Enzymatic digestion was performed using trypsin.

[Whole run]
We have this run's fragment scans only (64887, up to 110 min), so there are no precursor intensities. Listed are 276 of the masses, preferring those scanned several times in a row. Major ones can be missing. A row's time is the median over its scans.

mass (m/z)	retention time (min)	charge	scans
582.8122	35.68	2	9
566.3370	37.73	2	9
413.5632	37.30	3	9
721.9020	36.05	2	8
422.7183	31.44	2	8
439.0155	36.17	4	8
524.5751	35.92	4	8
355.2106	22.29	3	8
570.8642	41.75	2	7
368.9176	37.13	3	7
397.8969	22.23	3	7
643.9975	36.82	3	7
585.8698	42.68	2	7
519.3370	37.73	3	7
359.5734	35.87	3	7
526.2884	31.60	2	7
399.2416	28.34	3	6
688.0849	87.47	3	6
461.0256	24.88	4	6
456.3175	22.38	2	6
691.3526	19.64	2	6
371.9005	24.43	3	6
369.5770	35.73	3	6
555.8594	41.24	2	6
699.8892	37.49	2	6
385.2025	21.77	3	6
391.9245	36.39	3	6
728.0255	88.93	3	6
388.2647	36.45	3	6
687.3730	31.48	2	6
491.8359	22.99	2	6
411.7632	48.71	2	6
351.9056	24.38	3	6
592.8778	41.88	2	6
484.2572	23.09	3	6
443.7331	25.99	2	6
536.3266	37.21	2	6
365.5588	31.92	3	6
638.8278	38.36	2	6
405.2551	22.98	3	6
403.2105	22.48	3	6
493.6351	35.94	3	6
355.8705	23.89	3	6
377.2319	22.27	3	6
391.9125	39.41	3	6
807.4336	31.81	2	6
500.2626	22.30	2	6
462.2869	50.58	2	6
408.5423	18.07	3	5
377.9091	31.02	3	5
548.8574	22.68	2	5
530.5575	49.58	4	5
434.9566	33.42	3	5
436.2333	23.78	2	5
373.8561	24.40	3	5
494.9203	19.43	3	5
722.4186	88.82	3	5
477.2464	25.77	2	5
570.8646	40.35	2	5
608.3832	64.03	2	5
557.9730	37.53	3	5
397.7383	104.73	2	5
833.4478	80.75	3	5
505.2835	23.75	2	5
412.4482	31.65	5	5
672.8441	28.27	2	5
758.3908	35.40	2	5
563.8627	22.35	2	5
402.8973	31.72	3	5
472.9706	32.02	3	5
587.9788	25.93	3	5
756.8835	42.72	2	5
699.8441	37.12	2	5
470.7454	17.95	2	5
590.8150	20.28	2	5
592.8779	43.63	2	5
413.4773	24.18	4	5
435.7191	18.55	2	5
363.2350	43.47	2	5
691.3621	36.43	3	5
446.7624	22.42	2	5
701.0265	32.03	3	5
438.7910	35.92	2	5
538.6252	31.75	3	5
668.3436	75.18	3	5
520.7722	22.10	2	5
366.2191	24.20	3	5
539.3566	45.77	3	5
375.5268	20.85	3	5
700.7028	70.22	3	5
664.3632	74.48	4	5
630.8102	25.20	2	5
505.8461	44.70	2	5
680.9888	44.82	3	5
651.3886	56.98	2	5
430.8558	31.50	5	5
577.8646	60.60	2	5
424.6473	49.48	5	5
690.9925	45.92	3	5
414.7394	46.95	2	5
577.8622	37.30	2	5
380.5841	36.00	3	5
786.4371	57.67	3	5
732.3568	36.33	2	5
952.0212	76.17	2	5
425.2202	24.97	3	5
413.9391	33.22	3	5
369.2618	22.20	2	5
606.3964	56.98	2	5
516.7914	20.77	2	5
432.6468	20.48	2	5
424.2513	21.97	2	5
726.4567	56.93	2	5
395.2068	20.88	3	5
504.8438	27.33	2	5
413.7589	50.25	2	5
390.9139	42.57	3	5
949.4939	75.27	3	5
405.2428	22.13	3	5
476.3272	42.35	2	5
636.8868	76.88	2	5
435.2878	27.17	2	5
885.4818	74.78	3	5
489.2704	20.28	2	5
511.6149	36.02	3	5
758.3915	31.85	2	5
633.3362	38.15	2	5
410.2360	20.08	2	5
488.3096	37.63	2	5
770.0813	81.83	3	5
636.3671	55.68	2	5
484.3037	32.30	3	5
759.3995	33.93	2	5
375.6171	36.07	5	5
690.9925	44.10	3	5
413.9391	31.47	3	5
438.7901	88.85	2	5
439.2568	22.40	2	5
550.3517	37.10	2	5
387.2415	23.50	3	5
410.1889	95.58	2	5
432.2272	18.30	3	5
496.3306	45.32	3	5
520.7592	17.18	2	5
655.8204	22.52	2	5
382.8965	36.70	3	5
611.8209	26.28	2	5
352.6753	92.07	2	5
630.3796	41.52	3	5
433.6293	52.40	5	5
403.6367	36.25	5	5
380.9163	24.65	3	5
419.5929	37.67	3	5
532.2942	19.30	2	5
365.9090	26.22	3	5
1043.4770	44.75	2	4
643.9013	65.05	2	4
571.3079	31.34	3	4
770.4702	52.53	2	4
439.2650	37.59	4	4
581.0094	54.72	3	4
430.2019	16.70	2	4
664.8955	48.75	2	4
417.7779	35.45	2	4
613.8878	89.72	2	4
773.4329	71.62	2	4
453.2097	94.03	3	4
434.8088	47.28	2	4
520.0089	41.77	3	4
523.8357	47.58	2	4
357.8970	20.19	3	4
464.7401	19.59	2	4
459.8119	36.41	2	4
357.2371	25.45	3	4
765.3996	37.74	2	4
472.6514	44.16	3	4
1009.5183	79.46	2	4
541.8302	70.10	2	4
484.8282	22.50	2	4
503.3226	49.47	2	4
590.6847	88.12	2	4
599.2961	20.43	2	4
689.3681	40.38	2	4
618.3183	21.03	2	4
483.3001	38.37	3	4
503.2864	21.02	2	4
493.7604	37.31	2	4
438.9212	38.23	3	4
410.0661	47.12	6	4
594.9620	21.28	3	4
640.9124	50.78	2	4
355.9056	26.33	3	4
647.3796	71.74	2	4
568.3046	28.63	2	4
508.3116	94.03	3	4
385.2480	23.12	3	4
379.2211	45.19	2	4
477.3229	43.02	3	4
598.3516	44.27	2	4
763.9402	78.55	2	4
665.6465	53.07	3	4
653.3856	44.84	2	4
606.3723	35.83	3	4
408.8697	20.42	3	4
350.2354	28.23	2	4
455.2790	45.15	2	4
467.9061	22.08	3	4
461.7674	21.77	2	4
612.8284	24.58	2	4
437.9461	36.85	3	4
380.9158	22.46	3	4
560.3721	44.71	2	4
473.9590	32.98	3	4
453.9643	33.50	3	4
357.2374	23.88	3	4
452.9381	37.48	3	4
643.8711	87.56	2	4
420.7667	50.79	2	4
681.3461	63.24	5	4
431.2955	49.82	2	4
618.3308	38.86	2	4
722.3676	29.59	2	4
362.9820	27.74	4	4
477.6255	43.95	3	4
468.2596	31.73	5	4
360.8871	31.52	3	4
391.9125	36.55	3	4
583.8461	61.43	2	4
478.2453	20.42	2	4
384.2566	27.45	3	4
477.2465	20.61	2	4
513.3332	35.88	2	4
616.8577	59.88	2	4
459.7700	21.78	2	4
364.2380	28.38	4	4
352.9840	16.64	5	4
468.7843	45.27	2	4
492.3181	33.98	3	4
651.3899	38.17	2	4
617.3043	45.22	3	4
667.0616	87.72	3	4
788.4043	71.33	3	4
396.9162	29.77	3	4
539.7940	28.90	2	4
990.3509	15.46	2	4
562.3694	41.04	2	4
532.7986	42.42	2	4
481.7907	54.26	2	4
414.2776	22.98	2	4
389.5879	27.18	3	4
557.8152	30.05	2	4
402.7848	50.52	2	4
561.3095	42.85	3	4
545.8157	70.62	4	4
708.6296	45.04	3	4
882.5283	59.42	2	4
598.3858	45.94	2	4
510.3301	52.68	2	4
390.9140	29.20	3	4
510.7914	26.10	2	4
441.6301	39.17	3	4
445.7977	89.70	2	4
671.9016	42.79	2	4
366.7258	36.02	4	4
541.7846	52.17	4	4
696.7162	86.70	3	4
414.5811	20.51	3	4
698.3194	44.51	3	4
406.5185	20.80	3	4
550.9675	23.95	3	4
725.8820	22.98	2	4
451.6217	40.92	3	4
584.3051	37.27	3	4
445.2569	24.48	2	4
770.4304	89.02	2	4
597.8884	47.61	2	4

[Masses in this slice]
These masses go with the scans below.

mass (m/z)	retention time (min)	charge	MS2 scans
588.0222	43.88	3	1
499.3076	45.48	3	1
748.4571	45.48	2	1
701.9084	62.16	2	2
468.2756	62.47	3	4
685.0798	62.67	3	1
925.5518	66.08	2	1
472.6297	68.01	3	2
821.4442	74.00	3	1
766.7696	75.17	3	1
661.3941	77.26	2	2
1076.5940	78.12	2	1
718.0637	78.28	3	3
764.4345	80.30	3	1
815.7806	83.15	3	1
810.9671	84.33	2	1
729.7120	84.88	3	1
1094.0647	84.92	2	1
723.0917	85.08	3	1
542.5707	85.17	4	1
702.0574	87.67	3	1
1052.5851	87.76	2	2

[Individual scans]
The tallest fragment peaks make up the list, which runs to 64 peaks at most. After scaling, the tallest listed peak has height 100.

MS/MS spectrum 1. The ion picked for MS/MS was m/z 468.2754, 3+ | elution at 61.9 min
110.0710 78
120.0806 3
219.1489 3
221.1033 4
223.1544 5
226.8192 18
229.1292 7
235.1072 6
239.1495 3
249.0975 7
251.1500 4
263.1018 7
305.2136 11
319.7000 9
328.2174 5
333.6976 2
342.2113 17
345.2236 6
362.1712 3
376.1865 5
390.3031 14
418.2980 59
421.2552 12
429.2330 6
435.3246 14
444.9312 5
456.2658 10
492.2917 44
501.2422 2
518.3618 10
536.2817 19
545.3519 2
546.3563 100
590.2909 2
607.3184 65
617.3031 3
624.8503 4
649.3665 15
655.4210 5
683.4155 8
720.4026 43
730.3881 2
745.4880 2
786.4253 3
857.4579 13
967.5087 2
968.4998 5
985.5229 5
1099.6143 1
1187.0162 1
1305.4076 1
Possible peptides:
  (+304.21)-LQHIDFVRA - 99%
Identified fragments:
mz,ion
110.0710,imm(H)
120.0806,imm(F)
223.1544,HI-CO internal
229.1292,y2-NH3
235.1072,DF-CO internal
251.1500,HI internal
263.1018,DF internal
305.2136,tag ion
333.6976,b3-NH3²⁺
342.2113,b3²⁺
345.2236,y3
362.1712,DFV internal
376.1865,IDF internal
390.3031,a1
418.2980,b1
429.2330,y7²⁺
456.2658,b5²⁺
492.2917,y4
518.3618,a2
546.3563,b2
590.2909,y5-NH3
607.3184,y5
655.4210,a3
683.4155,b3
720.4026,y6
857.4579,y7
967.5087,y8-H2O
968.4998,y8-NH3
985.5229,y8

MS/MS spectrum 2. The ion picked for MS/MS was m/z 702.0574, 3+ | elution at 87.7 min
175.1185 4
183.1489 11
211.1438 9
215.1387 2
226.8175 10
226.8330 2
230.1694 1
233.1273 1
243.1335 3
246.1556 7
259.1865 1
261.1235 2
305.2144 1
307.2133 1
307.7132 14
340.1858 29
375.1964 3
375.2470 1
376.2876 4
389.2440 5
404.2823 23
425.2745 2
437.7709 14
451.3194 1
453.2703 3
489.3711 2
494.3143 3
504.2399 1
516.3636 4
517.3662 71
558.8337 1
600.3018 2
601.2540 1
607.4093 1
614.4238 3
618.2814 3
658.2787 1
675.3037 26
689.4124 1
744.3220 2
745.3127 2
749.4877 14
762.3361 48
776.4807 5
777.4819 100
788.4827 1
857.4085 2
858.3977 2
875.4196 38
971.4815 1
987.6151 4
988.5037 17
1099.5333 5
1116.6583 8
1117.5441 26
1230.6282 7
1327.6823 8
Possible peptides:
  (+304.21)-VIPYPIEIISGNEEAR - 99%
Identified fragments:
mz,ion
175.1185,y1
183.1489,IP-CO internal
211.1438,IP internal
215.1387,IE-CO internal
233.1273,PY-CO internal
243.1335,IE internal
246.1556,y2
261.1235,PY internal
305.2144,tag ion
340.1858,PIE internal
375.1964,y3
376.2876,a1
404.2823,b1
453.2703,PIEI internal
489.3711,a2
504.2399,y4
517.3662,b2
600.3018,PYPIE internal
601.2540,y5-NH3
614.4238,b3
618.2814,y5
658.2787,y6-NH3
675.3037,y6
744.3220,y7-H2O
745.3127,y7-NH3
749.4877,a4
762.3361,y7
777.4819,b4
857.4085,y8-H2O
858.3977,y8-NH3
875.4196,y8
971.4815,y9-NH3
987.6151,b6
988.5037,y9
1099.5333,y10-H2O
1116.6583,b7
1117.5441,y10
1230.6282,y11
1327.6823,y12

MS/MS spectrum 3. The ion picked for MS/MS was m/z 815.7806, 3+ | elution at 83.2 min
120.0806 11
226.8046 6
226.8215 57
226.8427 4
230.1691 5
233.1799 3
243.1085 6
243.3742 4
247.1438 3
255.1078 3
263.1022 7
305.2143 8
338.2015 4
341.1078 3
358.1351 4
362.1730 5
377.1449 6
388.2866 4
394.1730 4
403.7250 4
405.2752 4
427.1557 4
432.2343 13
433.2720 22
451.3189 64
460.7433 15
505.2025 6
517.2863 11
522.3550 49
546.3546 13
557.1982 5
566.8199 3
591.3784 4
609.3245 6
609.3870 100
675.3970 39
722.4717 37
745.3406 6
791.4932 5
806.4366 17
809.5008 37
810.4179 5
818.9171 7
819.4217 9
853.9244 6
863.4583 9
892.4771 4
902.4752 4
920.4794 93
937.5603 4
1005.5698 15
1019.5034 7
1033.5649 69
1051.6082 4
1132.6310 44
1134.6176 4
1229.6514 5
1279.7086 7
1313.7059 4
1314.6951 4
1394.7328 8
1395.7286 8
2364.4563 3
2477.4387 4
Possible peptides:
  (+304.21)-QLEMGGLVFDNQSLSAK(+304.21) - 99%
Identified fragments:
mz,ion
120.0806,imm(F)
243.1085,NQ internal
247.1438,VF internal
263.1022,FD internal
305.2143,tag ion
358.1351,DNQ internal
377.1449,FDN internal
405.2752,a1
433.2720,b1
451.3189,y1
505.2025,FDNQ internal
522.3550,y2
546.3546,b2
591.3784,y3-H2O
609.3870,y3
675.3970,b3
722.4717,y4
791.4932,y5-H2O
806.4366,b4
809.5008,y5
863.4583,b5
902.4752,b6-H2O
920.4794,b6
937.5603,y6
1005.5698,a7
1033.5649,b7
1051.6082,y7
1132.6310,b8
1279.7086,b9
1313.7059,y9
1394.7328,b10
1395.7286,y10-NH3

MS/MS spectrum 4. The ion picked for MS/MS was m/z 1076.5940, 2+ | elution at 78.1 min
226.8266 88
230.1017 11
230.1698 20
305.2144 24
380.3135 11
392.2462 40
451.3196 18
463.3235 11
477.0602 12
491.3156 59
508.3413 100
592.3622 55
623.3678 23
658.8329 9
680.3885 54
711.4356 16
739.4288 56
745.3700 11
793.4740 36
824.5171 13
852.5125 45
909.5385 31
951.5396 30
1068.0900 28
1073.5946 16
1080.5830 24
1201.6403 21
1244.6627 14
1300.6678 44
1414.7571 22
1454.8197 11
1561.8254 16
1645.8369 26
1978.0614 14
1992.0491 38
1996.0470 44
Possible peptides:
  (+304.21)-SVTFLGYEGTIGDGK(+304.21) - 99%
Identified fragments:
mz,ion
305.2144,tag ion
392.2462,b1
451.3196,y1
463.3235,a2
491.3156,b2
508.3413,y2
592.3622,b3
623.3678,y3
680.3885,y4
711.4356,a4
739.4288,b4
793.4740,y5
824.5171,a5
852.5125,b5
909.5385,b6
951.5396,y7
1080.5830,y8
1201.6403,b8
1300.6678,y10

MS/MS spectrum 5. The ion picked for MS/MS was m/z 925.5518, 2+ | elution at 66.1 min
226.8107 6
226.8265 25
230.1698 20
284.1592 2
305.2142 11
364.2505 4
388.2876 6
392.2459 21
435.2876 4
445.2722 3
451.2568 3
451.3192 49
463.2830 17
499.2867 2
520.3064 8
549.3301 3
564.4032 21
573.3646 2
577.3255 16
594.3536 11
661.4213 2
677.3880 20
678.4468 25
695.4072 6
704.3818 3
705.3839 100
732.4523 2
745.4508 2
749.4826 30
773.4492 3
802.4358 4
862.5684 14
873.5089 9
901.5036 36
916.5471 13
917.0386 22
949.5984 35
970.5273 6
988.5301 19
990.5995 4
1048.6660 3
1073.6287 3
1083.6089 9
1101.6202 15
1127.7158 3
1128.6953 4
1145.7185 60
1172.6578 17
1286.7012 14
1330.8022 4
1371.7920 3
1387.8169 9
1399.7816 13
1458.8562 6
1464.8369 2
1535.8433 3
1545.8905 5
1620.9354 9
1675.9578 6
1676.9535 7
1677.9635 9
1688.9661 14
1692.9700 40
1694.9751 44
Possible peptides:
  (+304.21)-SAGGQPVSLANLK(+304.21) - 99%
Identified fragments:
mz,ion
284.1592,PVS internal
305.2142,tag ion
364.2505,a1
392.2459,b1
435.2876,a2
445.2722,b2-H2O
451.3192,y1
463.2830,b2
520.3064,b3
549.3301,a4
564.4032,y2
573.3646,y8²⁺
577.3255,b4
661.4213,y3-NH3
677.3880,a5
678.4468,y3
705.3839,b5
732.4523,y4-NH3
749.4826,y4
802.4358,b6
862.5684,y5
873.5089,a7
901.5036,b7
916.5471,prec-H2O²⁺
917.0386,prec-NH3²⁺
949.5984,y6
970.5273,b8-H2O
988.5301,b8
1048.6660,y7
1073.6287,a9
1083.6089,b9-H2O
1101.6202,b9
1127.7158,y8-H2O
1128.6953,y8-NH3
1145.7185,y8
1172.6578,b10
1286.7012,b11
1330.8022,y10
1371.7920,a12
1387.8169,y11
1399.7816,b12
1458.8562,y12

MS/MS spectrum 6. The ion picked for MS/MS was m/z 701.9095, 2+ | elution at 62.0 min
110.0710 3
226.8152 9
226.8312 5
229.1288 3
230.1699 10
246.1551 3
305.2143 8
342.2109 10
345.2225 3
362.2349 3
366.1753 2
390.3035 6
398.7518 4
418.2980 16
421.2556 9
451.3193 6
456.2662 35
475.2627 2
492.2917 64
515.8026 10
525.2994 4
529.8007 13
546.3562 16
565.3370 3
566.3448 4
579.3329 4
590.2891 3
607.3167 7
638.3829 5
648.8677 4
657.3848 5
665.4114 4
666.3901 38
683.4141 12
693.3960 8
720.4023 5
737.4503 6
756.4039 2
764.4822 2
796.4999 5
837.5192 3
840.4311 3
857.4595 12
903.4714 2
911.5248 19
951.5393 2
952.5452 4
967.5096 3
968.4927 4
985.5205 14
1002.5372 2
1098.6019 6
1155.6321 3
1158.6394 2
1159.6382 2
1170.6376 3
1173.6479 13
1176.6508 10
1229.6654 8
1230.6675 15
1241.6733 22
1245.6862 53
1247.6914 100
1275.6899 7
The same neutral mass as scan 1, in a different charge state and at about the same time. The peaks in common include that scan's b3, b5²⁺, y3, y4, y5, y6, y7 and y8.
Possible peptides:
  (+304.21)-LQHIDFVRA - 99%
Identified fragments:
mz,ion
110.0710,imm(H)
229.1288,y2-NH3
246.1551,y2
305.2143,tag ion
345.2225,y3
366.1753,HID internal
390.3035,a1
398.7518,b4²⁺
418.2980,b1
456.2662,b5²⁺
475.2627,y4-NH3
492.2917,y4
529.8007,b6²⁺
546.3562,b2
579.3329,b7²⁺
590.2891,y5-NH3
607.3167,y5
648.8677,b8-NH3²⁺
657.3848,b8²⁺
666.3901,b3-NH3
683.4141,b3
693.3960,prec-NH3²⁺
720.4023,y6
796.4999,b4
840.4311,y7-NH3
857.4595,y7
911.5248,b5
967.5096,y8-H2O
968.4927,y8-NH3
985.5205,y8
Likely interfering peptide: (+304.21)-GYIVVDK(+304.21) [z=2] - y1 451.3193, b2 525.2994, y2 566.3448, b3 638.3829, y3 665.4114, b4 737.4503, y4 764.4822, b6 951.5393

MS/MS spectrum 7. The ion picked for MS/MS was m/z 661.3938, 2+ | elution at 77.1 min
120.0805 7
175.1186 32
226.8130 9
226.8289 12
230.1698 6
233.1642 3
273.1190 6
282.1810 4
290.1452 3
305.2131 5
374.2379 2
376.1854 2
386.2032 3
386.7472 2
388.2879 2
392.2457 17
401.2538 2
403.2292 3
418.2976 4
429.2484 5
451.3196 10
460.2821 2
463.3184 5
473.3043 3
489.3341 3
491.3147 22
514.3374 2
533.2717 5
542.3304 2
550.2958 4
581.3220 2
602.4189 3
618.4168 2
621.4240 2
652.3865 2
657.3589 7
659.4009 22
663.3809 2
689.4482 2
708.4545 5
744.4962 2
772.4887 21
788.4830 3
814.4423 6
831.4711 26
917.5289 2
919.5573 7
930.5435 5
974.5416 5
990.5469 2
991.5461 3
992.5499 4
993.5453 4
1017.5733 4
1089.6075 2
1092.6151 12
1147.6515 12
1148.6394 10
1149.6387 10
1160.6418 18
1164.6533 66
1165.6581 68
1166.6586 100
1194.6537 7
Possible peptides:
  (+304.21)-SVPAIFLDR - 99%
Identified fragments:
mz,ion
120.0805,imm(F)
175.1186,y1
273.1190,y2-NH3
282.1810,PAI internal
290.1452,y2
305.2131,tag ion
376.1854,FLD internal
386.2032,y3-NH3
392.2457,b1
403.2292,y3
429.2484,PAIF internal
463.3184,a2
473.3043,b2-H2O
491.3147,b2
533.2717,y4-NH3
542.3304,PAIFL internal
550.2958,y4
652.3865,prec-H2O²⁺
657.3589,PAIFLD internal
659.4009,b4
663.3809,y5
744.4962,a5
772.4887,b5
814.4423,y7-NH3
831.4711,y7
919.5573,b6
930.5435,y8

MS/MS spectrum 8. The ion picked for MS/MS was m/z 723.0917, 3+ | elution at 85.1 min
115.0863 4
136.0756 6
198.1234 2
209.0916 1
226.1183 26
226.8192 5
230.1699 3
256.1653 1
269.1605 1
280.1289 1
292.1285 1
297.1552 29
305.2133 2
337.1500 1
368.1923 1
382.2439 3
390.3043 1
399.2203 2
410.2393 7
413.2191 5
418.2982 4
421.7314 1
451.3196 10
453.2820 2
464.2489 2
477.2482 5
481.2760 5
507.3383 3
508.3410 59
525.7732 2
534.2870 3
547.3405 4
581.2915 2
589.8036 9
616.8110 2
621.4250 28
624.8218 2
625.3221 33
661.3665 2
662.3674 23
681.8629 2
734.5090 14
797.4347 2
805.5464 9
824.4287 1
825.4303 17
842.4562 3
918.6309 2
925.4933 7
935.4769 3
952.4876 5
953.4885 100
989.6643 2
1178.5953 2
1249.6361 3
Possible peptides:
  (+304.21)-IEDYQPQALAILGK(+304.21) - 99%
Identified fragments:
mz,ion
136.0756,imm(Y)
198.1234,QP-CO internal
226.1183,QP internal
256.1653,ALA internal
292.1285,YQ internal
297.1552,PQA internal
305.2133,tag ion
390.3043,a1
410.2393,PQAL internal
418.2982,b1
451.3196,y1
481.2760,PQALA internal
508.3410,y2
547.3405,b2
621.4250,y3
662.3674,b3
734.5090,y4
797.4347,a4
805.5464,y5
825.4303,b4
918.6309,y6
925.4933,a5
935.4769,b5-H2O
953.4885,b5
989.6643,y7
1178.5953,b7
1249.6361,b8

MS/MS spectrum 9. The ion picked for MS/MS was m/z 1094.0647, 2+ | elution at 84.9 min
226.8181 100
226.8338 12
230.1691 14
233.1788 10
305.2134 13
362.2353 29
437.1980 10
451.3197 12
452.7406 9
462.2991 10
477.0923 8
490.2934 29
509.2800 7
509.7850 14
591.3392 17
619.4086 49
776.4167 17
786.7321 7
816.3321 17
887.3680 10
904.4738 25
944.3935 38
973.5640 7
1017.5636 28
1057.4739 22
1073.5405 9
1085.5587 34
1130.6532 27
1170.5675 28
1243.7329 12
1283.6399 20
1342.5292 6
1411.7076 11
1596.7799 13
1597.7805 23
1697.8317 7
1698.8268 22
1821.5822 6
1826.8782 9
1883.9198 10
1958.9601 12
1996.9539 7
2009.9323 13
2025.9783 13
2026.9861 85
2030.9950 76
Possible peptides:
  (+304.21)-GQTGQQLLLGAYSEMMR - 99%
Identified fragments:
mz,ion
305.2134,tag ion
362.2353,b1
437.1980,y3
462.2991,a2
490.2934,b2
591.3392,b3
776.4167,b5
816.3321,y6
887.3680,y7
904.4738,b6
944.3935,y8
1017.5636,b7
1057.4739,y9
1085.5587,prec-NH3²⁺
1130.6532,b8
1170.5675,y10
1243.7329,b9
1283.6399,y11
1411.7076,y12
1596.7799,y14
1597.7805,y14+i
1697.8317,y15

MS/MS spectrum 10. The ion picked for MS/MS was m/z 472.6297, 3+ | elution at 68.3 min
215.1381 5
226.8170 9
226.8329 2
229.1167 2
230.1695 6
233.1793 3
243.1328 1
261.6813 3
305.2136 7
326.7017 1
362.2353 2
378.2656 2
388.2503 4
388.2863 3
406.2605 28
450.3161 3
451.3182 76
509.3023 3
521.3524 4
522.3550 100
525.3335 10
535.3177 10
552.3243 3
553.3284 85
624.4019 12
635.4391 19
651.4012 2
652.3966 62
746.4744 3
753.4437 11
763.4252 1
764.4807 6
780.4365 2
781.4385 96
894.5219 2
Possible peptides:
  (+304.21)-TFVEIAK(+304.21) - 99%
Identified fragments:
mz,ion
215.1381,EI-CO internal
229.1167,VE internal
243.1328,EI internal
261.6813,y2²⁺
305.2136,tag ion
378.2656,a1
406.2605,b1
451.3182,y1
522.3550,y2
525.3335,a2
535.3177,b2-H2O
553.3284,b2
624.4019,a3
635.4391,y3
652.3966,b3
746.4744,y4-H2O
753.4437,a4
763.4252,b4-H2O
764.4807,y4
781.4385,b4
894.5219,b5

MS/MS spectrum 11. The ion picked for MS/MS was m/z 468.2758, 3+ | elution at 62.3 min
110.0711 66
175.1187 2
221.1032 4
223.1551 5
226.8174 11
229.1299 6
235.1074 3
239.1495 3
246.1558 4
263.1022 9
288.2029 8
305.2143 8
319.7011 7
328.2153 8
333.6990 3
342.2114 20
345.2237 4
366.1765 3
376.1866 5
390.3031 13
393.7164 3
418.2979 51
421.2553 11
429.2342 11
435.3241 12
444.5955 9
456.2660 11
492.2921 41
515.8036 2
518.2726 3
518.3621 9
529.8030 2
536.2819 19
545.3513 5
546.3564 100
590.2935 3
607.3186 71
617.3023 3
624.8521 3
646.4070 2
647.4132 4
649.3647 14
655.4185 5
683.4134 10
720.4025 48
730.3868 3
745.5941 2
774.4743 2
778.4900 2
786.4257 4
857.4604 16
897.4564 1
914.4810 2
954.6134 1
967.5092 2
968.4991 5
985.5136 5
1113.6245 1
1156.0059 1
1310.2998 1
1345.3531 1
The same neutral mass as scan 6, in a different charge state and at about the same time. The peaks in common include that scan's b6²⁺, y2, y3, y4, y5, y6, y7 and y8.
Possible peptides:
  (+304.21)-LQHIDFVRA - 99%
Identified fragments:
mz,ion
110.0711,imm(H)
229.1299,y2-NH3
235.1074,DF-CO internal
246.1558,y2
263.1022,DF internal
305.2143,tag ion
333.6990,b3-NH3²⁺
342.2114,b3²⁺
345.2237,y3
366.1765,HID internal
376.1866,IDF internal
390.3031,a1
418.2979,b1
429.2342,y7²⁺
456.2660,b5²⁺
492.2921,y4
518.2726,DFVR internal
518.3621,a2
529.8030,b6²⁺
546.3564,b2
590.2935,y5-NH3
607.3186,y5
655.4185,a3
683.4134,b3
720.4025,y6
778.4900,b4-H2O
857.4604,y7
967.5092,y8-H2O
968.4991,y8-NH3
985.5136,y8

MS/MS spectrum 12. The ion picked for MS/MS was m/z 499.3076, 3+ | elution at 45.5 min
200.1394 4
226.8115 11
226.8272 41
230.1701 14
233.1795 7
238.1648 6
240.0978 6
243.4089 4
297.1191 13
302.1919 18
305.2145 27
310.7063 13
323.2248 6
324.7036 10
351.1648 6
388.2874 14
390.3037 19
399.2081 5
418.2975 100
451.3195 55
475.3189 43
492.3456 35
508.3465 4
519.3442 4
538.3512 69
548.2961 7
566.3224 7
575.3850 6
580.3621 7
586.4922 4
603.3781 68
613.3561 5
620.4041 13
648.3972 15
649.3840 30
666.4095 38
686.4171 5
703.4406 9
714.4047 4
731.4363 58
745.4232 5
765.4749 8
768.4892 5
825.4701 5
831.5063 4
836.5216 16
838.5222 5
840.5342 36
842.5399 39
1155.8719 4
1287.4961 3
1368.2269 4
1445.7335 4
Possible peptides:
  (+304.21)-IGQQVQSK(+304.21) - 99%
Identified fragments:
mz,ion
305.2145,tag ion
324.7036,y3-H2O²⁺
390.3037,a1
418.2975,b1
451.3195,y1
475.3189,b2
538.3512,y2
575.3850,a3
603.3781,b3
648.3972,y3-H2O
649.3840,y3-NH3
666.4095,y3
703.4406,a4
714.4047,b4-NH3
731.4363,b4
765.4749,y4

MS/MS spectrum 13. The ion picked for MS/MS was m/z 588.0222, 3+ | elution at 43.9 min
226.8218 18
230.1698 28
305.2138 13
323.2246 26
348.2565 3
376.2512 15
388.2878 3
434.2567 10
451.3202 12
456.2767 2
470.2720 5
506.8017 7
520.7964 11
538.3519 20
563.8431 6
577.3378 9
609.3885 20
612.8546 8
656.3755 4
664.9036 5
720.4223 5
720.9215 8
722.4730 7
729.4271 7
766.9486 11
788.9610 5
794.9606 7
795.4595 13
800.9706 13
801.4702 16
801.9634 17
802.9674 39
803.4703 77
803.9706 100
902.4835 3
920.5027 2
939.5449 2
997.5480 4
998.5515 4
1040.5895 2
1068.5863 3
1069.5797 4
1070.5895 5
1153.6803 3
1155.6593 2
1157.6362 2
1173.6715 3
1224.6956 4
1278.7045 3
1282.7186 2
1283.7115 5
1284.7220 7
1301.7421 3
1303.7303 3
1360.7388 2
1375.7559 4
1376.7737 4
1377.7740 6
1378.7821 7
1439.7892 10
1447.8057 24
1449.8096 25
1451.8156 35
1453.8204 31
Possible peptides: no confident match

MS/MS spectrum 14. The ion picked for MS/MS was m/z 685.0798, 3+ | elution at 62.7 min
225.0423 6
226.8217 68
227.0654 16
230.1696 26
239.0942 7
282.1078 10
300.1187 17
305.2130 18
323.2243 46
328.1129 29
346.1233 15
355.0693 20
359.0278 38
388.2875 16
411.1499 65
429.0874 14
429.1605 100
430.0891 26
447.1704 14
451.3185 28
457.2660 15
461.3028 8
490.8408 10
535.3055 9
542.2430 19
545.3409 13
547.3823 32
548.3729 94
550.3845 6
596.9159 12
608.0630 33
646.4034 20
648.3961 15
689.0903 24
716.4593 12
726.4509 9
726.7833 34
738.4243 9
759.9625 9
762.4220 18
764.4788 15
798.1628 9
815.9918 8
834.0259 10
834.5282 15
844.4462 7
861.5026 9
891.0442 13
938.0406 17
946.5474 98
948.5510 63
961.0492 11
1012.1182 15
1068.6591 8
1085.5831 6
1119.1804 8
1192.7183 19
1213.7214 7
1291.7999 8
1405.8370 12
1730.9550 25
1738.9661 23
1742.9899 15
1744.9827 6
Possible peptides:
  (+304.21)-TELNVSSVQK(+304.21)LAR - 90%
Identified fragments:
mz,ion
305.2130,tag ion
535.3055,b2
646.4034,y9²⁺
648.3961,b3
759.9625,y11²⁺
762.4220,b4
815.9918,y12-NH3²⁺
861.5026,b5
948.5510,b6
1192.7183,y8
1291.7999,y9
1405.8370,y10

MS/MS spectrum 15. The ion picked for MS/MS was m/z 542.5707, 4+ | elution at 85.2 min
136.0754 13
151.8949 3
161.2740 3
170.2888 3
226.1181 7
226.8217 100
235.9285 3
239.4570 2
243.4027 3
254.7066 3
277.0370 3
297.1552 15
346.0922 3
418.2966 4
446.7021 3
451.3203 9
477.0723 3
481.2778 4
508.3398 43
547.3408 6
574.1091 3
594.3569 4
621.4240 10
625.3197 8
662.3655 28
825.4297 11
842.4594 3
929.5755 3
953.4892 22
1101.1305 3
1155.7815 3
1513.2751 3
The same neutral mass as scan 8, at another charge and at about the same time. The peaks in common include that scan's b1, b2, b3, b4, b5, y1, y2 and y3.
Possible peptides:
  (+304.21)-IEDYQPQALAILGK(+304.21) - 99%
Identified fragments:
mz,ion
136.0754,imm(Y)
226.1181,QP internal
297.1552,PQA internal
418.2966,b1
451.3203,y1
481.2778,PQALA internal
508.3398,y2
547.3408,b2
594.3569,PQALAI internal
621.4240,y3
662.3655,b3
825.4297,b4
953.4892,b5

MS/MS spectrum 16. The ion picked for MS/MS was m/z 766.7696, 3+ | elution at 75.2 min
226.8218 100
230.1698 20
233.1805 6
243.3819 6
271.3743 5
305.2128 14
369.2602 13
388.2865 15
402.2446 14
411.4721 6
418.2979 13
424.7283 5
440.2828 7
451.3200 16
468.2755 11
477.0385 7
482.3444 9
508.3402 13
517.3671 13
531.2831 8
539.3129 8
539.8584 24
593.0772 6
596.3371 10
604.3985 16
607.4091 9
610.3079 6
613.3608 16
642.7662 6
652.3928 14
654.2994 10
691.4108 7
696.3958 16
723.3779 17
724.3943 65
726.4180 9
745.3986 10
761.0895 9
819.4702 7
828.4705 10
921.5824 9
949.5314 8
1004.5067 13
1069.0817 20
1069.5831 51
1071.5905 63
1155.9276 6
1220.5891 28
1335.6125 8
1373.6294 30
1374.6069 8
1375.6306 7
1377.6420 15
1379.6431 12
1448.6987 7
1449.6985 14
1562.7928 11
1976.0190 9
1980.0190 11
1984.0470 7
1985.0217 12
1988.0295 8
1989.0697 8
Possible peptides:
  (+304.21)-K(+304.21)ILDSESSWIELNR - 99%
Identified fragments:
mz,ion
305.2128,tag ion
369.2602,b1²⁺
402.2446,y3
482.3444,b3²⁺
531.2831,y4
539.8584,b4²⁺
691.4108,b7²⁺
726.4180,b8-NH3²⁺
761.0895,prec-NH3³⁺
1004.5067,y8
1220.5891,y10
1335.6125,y11
1448.6987,y12

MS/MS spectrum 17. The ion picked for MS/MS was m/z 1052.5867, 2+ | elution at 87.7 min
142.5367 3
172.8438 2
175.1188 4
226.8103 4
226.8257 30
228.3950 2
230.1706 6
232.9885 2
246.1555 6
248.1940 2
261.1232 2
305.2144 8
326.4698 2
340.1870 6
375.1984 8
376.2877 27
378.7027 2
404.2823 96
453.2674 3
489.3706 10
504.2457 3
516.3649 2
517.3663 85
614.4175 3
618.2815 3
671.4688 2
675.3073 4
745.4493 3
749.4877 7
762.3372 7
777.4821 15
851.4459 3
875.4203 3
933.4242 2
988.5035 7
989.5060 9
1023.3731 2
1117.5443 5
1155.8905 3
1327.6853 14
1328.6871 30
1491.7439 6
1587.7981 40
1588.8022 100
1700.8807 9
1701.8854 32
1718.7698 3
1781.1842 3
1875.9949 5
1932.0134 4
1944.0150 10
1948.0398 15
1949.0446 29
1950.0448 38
The same neutral mass as scan 2, at another charge and at about the same time. The peaks in common include that scan's y4, y5, y6, y7, y8, y9, y10 and y12.
Possible peptides:
  (+304.21)-VIPYPIEIISGNEEAR - 99%
Identified fragments:
mz,ion
175.1188,y1
246.1555,y2
261.1232,PY internal
305.2144,tag ion
340.1870,PIE internal
375.1984,y3
376.2877,a1
404.2823,b1
453.2674,PIEI internal
489.3706,a2
504.2457,y4
517.3663,b2
614.4175,b3
618.2815,y5
675.3073,y6
749.4877,a4
762.3372,y7
777.4821,b4
875.4203,y8
988.5035,y9
1117.5443,y10
1327.6853,y12
1587.7981,y14
1700.8807,y15

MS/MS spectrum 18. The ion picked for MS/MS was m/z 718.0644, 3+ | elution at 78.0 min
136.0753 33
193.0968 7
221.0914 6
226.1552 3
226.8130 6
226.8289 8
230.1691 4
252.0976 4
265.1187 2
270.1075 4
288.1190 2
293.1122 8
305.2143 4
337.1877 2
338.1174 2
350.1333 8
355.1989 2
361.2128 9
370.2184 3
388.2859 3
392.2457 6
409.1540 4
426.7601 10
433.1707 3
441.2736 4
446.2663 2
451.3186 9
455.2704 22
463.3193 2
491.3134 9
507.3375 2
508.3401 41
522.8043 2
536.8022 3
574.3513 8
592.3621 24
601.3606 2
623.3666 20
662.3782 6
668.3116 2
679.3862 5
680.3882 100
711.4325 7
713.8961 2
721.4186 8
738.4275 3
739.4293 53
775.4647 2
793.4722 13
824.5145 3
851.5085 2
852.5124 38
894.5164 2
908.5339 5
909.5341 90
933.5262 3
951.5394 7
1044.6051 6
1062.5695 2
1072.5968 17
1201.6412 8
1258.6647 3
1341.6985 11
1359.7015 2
The same neutral mass as scan 4, in a different charge state and at about the same time. Recurring here: that scan's b6, b8, y1, y2, y3, y4, y5 and y7.
Possible peptides:
  (+304.21)-SVTFLGYEGTIGDGK(+304.21) - 99%
Identified fragments:
mz,ion
136.0753,imm(Y)
193.0968,GY-CO internal
221.0914,GY internal
265.1187,YE-CO internal
270.1075,EGT-H2O internal
288.1190,EGT internal
293.1122,YE internal
305.2143,tag ion
350.1333,GYE internal
392.2457,b1
451.3186,y1
463.3193,a2
491.3134,b2
508.3401,y2
574.3513,b3-H2O
592.3621,b3
623.3666,y3
662.3782,y4-H2O
680.3882,y4
711.4325,a4
721.4186,b4-H2O
739.4293,b4
775.4647,y5-H2O
793.4722,y5
824.5145,a5
852.5124,b5
894.5164,y6
909.5341,b6
933.5262,y7-H2O
951.5394,y7
1044.6051,a7
1062.5695,y8-H2O
1072.5968,b7
1201.6412,b8
1258.6647,b9
1341.6985,b10-H2O
1359.7015,b10

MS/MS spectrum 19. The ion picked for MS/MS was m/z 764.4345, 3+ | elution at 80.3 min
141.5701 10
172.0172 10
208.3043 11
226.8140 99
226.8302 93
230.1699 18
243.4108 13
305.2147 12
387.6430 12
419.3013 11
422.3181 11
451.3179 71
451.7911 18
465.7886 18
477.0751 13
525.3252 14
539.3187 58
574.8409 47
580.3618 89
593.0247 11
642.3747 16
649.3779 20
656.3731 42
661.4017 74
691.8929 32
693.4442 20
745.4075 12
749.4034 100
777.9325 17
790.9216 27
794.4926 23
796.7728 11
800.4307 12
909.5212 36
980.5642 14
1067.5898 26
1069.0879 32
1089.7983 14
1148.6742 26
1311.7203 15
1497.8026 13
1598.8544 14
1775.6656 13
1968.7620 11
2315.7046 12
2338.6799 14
Possible peptides:
  (+304.21)-RVEQLFAYADTIEK(+304.21) - 99%
Identified fragments:
mz,ion
305.2147,tag ion
451.3179,y1
465.7886,b5²⁺
539.3187,b6²⁺
574.8409,b7²⁺
580.3618,y2
656.3731,b8²⁺
691.8929,b9²⁺
693.4442,y3
749.4034,b10²⁺
790.9216,b11-H2O²⁺
794.4926,y4
909.5212,y5
980.5642,y6
1148.6742,b7
1497.8026,b10
1598.8544,b11

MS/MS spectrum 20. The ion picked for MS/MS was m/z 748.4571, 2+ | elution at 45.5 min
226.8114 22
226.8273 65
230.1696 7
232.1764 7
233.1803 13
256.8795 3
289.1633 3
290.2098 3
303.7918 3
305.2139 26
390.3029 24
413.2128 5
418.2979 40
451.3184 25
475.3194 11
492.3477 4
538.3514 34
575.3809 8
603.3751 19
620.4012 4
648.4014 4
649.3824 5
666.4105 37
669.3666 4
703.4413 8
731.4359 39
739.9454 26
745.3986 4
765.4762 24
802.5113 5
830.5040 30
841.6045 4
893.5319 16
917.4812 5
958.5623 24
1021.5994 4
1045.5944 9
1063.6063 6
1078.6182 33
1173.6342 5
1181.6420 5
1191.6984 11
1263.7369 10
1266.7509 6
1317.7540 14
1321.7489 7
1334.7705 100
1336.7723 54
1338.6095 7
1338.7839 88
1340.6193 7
Same neutral mass as scan 12, in a different charge state and at about the same time. Recurring here: scan 12's b1, b2, b3, b4, y1, y2, y3 and y4.
Possible peptides:
  (+304.21)-IGQQVQSK(+304.21) - 99%
Identified fragments:
mz,ion
305.2139,tag ion
390.3029,a1
413.2128,GQQV internal
418.2979,b1
451.3184,y1
475.3194,b2
538.3514,y2
575.3809,a3
603.3751,b3
648.4014,y3-H2O
649.3824,y3-NH3
666.4105,y3
703.4413,a4
731.4359,b4
739.9454,prec-NH3²⁺
765.4762,y4
802.5113,a5
830.5040,b5
893.5319,y5
958.5623,b6
1021.5994,y6
1045.5944,b7
1078.6182,y7

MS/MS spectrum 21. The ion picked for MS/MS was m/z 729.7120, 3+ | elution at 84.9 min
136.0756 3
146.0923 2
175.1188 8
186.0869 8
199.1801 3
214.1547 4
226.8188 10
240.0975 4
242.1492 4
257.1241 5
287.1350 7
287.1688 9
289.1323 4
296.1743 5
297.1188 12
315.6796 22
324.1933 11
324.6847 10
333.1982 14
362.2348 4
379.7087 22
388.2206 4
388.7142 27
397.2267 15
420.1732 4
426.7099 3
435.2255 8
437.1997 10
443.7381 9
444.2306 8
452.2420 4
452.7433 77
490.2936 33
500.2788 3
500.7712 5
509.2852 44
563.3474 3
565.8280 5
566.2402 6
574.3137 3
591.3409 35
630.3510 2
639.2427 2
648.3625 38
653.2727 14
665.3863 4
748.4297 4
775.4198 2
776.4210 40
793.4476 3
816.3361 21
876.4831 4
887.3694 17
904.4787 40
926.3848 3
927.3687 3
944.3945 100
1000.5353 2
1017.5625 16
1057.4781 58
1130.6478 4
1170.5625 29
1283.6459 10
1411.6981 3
Same neutral mass as scan 9, in a different charge state and at about the same time. The peaks in common include scan 9's y3, y6, y7, y8, y9, y10, y11 and y12.
Possible peptides:
  (+304.21)-GQTGQQLLLGAYSEMMR - 99%
Identified fragments:
mz,ion
136.0756,imm(Y)
175.1188,y1
186.0869,GQ internal
214.1547,QL-CO internal
242.1492,QL internal
257.1241,QQ internal
287.1350,QTG internal
289.1323,y2-NH3
362.2348,b1
420.1732,y3-NH3
437.1997,y3
490.2936,b2
563.3474,a3
566.2402,y4
574.3137,b3-NH3
591.3409,b3
630.3510,b4-H2O
648.3625,b4
653.2727,y5
748.4297,a5
776.4210,b5
816.3361,y6
876.4831,a6
887.3694,y7
904.4787,b6
926.3848,y8-H2O
927.3687,y8-NH3
944.3945,y8
1000.5353,b7-NH3
1017.5625,b7
1057.4781,y9
1130.6478,b8
1170.5625,y10
1283.6459,y11
1411.6981,y12

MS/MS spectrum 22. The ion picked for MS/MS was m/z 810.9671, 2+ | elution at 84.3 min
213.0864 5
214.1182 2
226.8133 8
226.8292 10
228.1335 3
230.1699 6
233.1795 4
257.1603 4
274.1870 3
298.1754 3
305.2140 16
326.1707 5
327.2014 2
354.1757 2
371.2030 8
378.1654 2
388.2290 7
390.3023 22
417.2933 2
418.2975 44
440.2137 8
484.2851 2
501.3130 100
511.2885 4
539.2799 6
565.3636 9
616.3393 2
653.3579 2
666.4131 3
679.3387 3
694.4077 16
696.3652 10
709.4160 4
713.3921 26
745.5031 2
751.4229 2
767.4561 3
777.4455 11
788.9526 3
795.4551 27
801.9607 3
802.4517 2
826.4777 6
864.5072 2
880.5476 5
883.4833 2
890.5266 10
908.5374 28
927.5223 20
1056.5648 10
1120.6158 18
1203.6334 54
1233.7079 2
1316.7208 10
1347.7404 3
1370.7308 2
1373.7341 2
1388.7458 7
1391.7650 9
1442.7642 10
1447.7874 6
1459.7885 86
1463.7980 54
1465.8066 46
Possible peptides:
  (+304.21)-IFETIPDINVR - 99%
Identified fragments:
mz,ion
213.0864,PD internal
214.1182,NV internal
228.1335,IN internal
257.1603,y2-NH3
274.1870,y2
305.2140,tag ion
326.1707,IPD internal
327.2014,INV internal
371.2030,y3-NH3
378.1654,FET internal
388.2290,y3
390.3023,a1
418.2975,b1
440.2137,PDIN internal
484.2851,y4-NH3
501.3130,y4
539.2799,PDINV internal
565.3636,b2
616.3393,y5
666.4131,a3
694.4077,b3
696.3652,y6-NH3
713.3921,y6
767.4561,a4
777.4455,b4-H2O
795.4551,b4
801.9607,prec-H2O²⁺
802.4517,prec-NH3²⁺
826.4777,y7
880.5476,a5
890.5266,b5-H2O
908.5374,b5
927.5223,y8
1056.5648,y9
1120.6158,b7
1203.6334,y10
1233.7079,b8
1347.7404,b9

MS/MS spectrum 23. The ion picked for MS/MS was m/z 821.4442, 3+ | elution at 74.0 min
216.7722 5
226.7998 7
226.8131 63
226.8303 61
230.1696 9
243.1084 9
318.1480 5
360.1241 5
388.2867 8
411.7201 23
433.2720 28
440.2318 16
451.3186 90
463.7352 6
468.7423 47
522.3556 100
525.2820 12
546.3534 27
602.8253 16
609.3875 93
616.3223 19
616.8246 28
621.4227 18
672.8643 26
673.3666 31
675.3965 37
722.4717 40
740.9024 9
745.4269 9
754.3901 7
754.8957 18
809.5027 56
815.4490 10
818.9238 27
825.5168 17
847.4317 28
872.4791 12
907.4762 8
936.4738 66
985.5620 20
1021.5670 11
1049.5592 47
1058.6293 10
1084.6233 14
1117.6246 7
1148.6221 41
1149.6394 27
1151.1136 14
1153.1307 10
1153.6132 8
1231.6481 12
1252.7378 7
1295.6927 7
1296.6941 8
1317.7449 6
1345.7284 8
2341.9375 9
Possible peptides:
  (+304.21)-QLEM(+15.99)GGLVFDNQSLSAK(+304.21) at M+1 - 85%
  (+304.21)-QLEM(+15.99)GGLVFDN(+0.98)QSLSAK(+304.21) - 10%
Identified fragments (top candidate):
mz,ion
243.1084,NQ internal
433.2720,b1
451.3186,y1
522.3556,y2
546.3534,b2
609.3875,y3
675.3965,b3
722.4717,y4
809.5027,y5
872.4791,b6-CH4SO
936.4738,b6
985.5620,b7-CH4SO
1021.5670,a7
1049.5592,b7
1084.6233,b8-CH4SO
1148.6221,b8
1295.6927,b9
1296.6941,b9+i

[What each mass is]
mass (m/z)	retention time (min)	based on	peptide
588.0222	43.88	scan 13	unknown
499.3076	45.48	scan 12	(+304.21)-IGQQVQSK(+304.21)
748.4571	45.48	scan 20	(+304.21)-IGQQVQSK(+304.21)
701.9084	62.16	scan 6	(+304.21)-LQHIDFVRA
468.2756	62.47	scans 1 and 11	(+304.21)-LQHIDFVRA
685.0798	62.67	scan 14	(+304.21)-TELNVSSVQK(+304.21)LAR
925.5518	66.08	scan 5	(+304.21)-SAGGQPVSLANLK(+304.21)
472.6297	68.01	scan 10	(+304.21)-TFVEIAK(+304.21)
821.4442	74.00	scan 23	(+304.21)-QLEM(+15.99)GGLVFDNQSLSAK(+304.21) at M+1
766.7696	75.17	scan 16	(+304.21)-K(+304.21)ILDSESSWIELNR
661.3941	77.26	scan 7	(+304.21)-SVPAIFLDR
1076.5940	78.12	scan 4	(+304.21)-SVTFLGYEGTIGDGK(+304.21)
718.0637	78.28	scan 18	(+304.21)-SVTFLGYEGTIGDGK(+304.21)
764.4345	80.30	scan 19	(+304.21)-RVEQLFAYADTIEK(+304.21)
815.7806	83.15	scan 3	(+304.21)-QLEMGGLVFDNQSLSAK(+304.21)
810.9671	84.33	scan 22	(+304.21)-IFETIPDINVR
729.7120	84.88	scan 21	(+304.21)-GQTGQQLLLGAYSEMMR
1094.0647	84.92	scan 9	(+304.21)-GQTGQQLLLGAYSEMMR
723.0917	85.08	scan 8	(+304.21)-IEDYQPQALAILGK(+304.21)
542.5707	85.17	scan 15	(+304.21)-IEDYQPQALAILGK(+304.21)
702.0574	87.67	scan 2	(+304.21)-VIPYPIEIISGNEEAR
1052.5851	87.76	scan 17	(+304.21)-VIPYPIEIISGNEEAR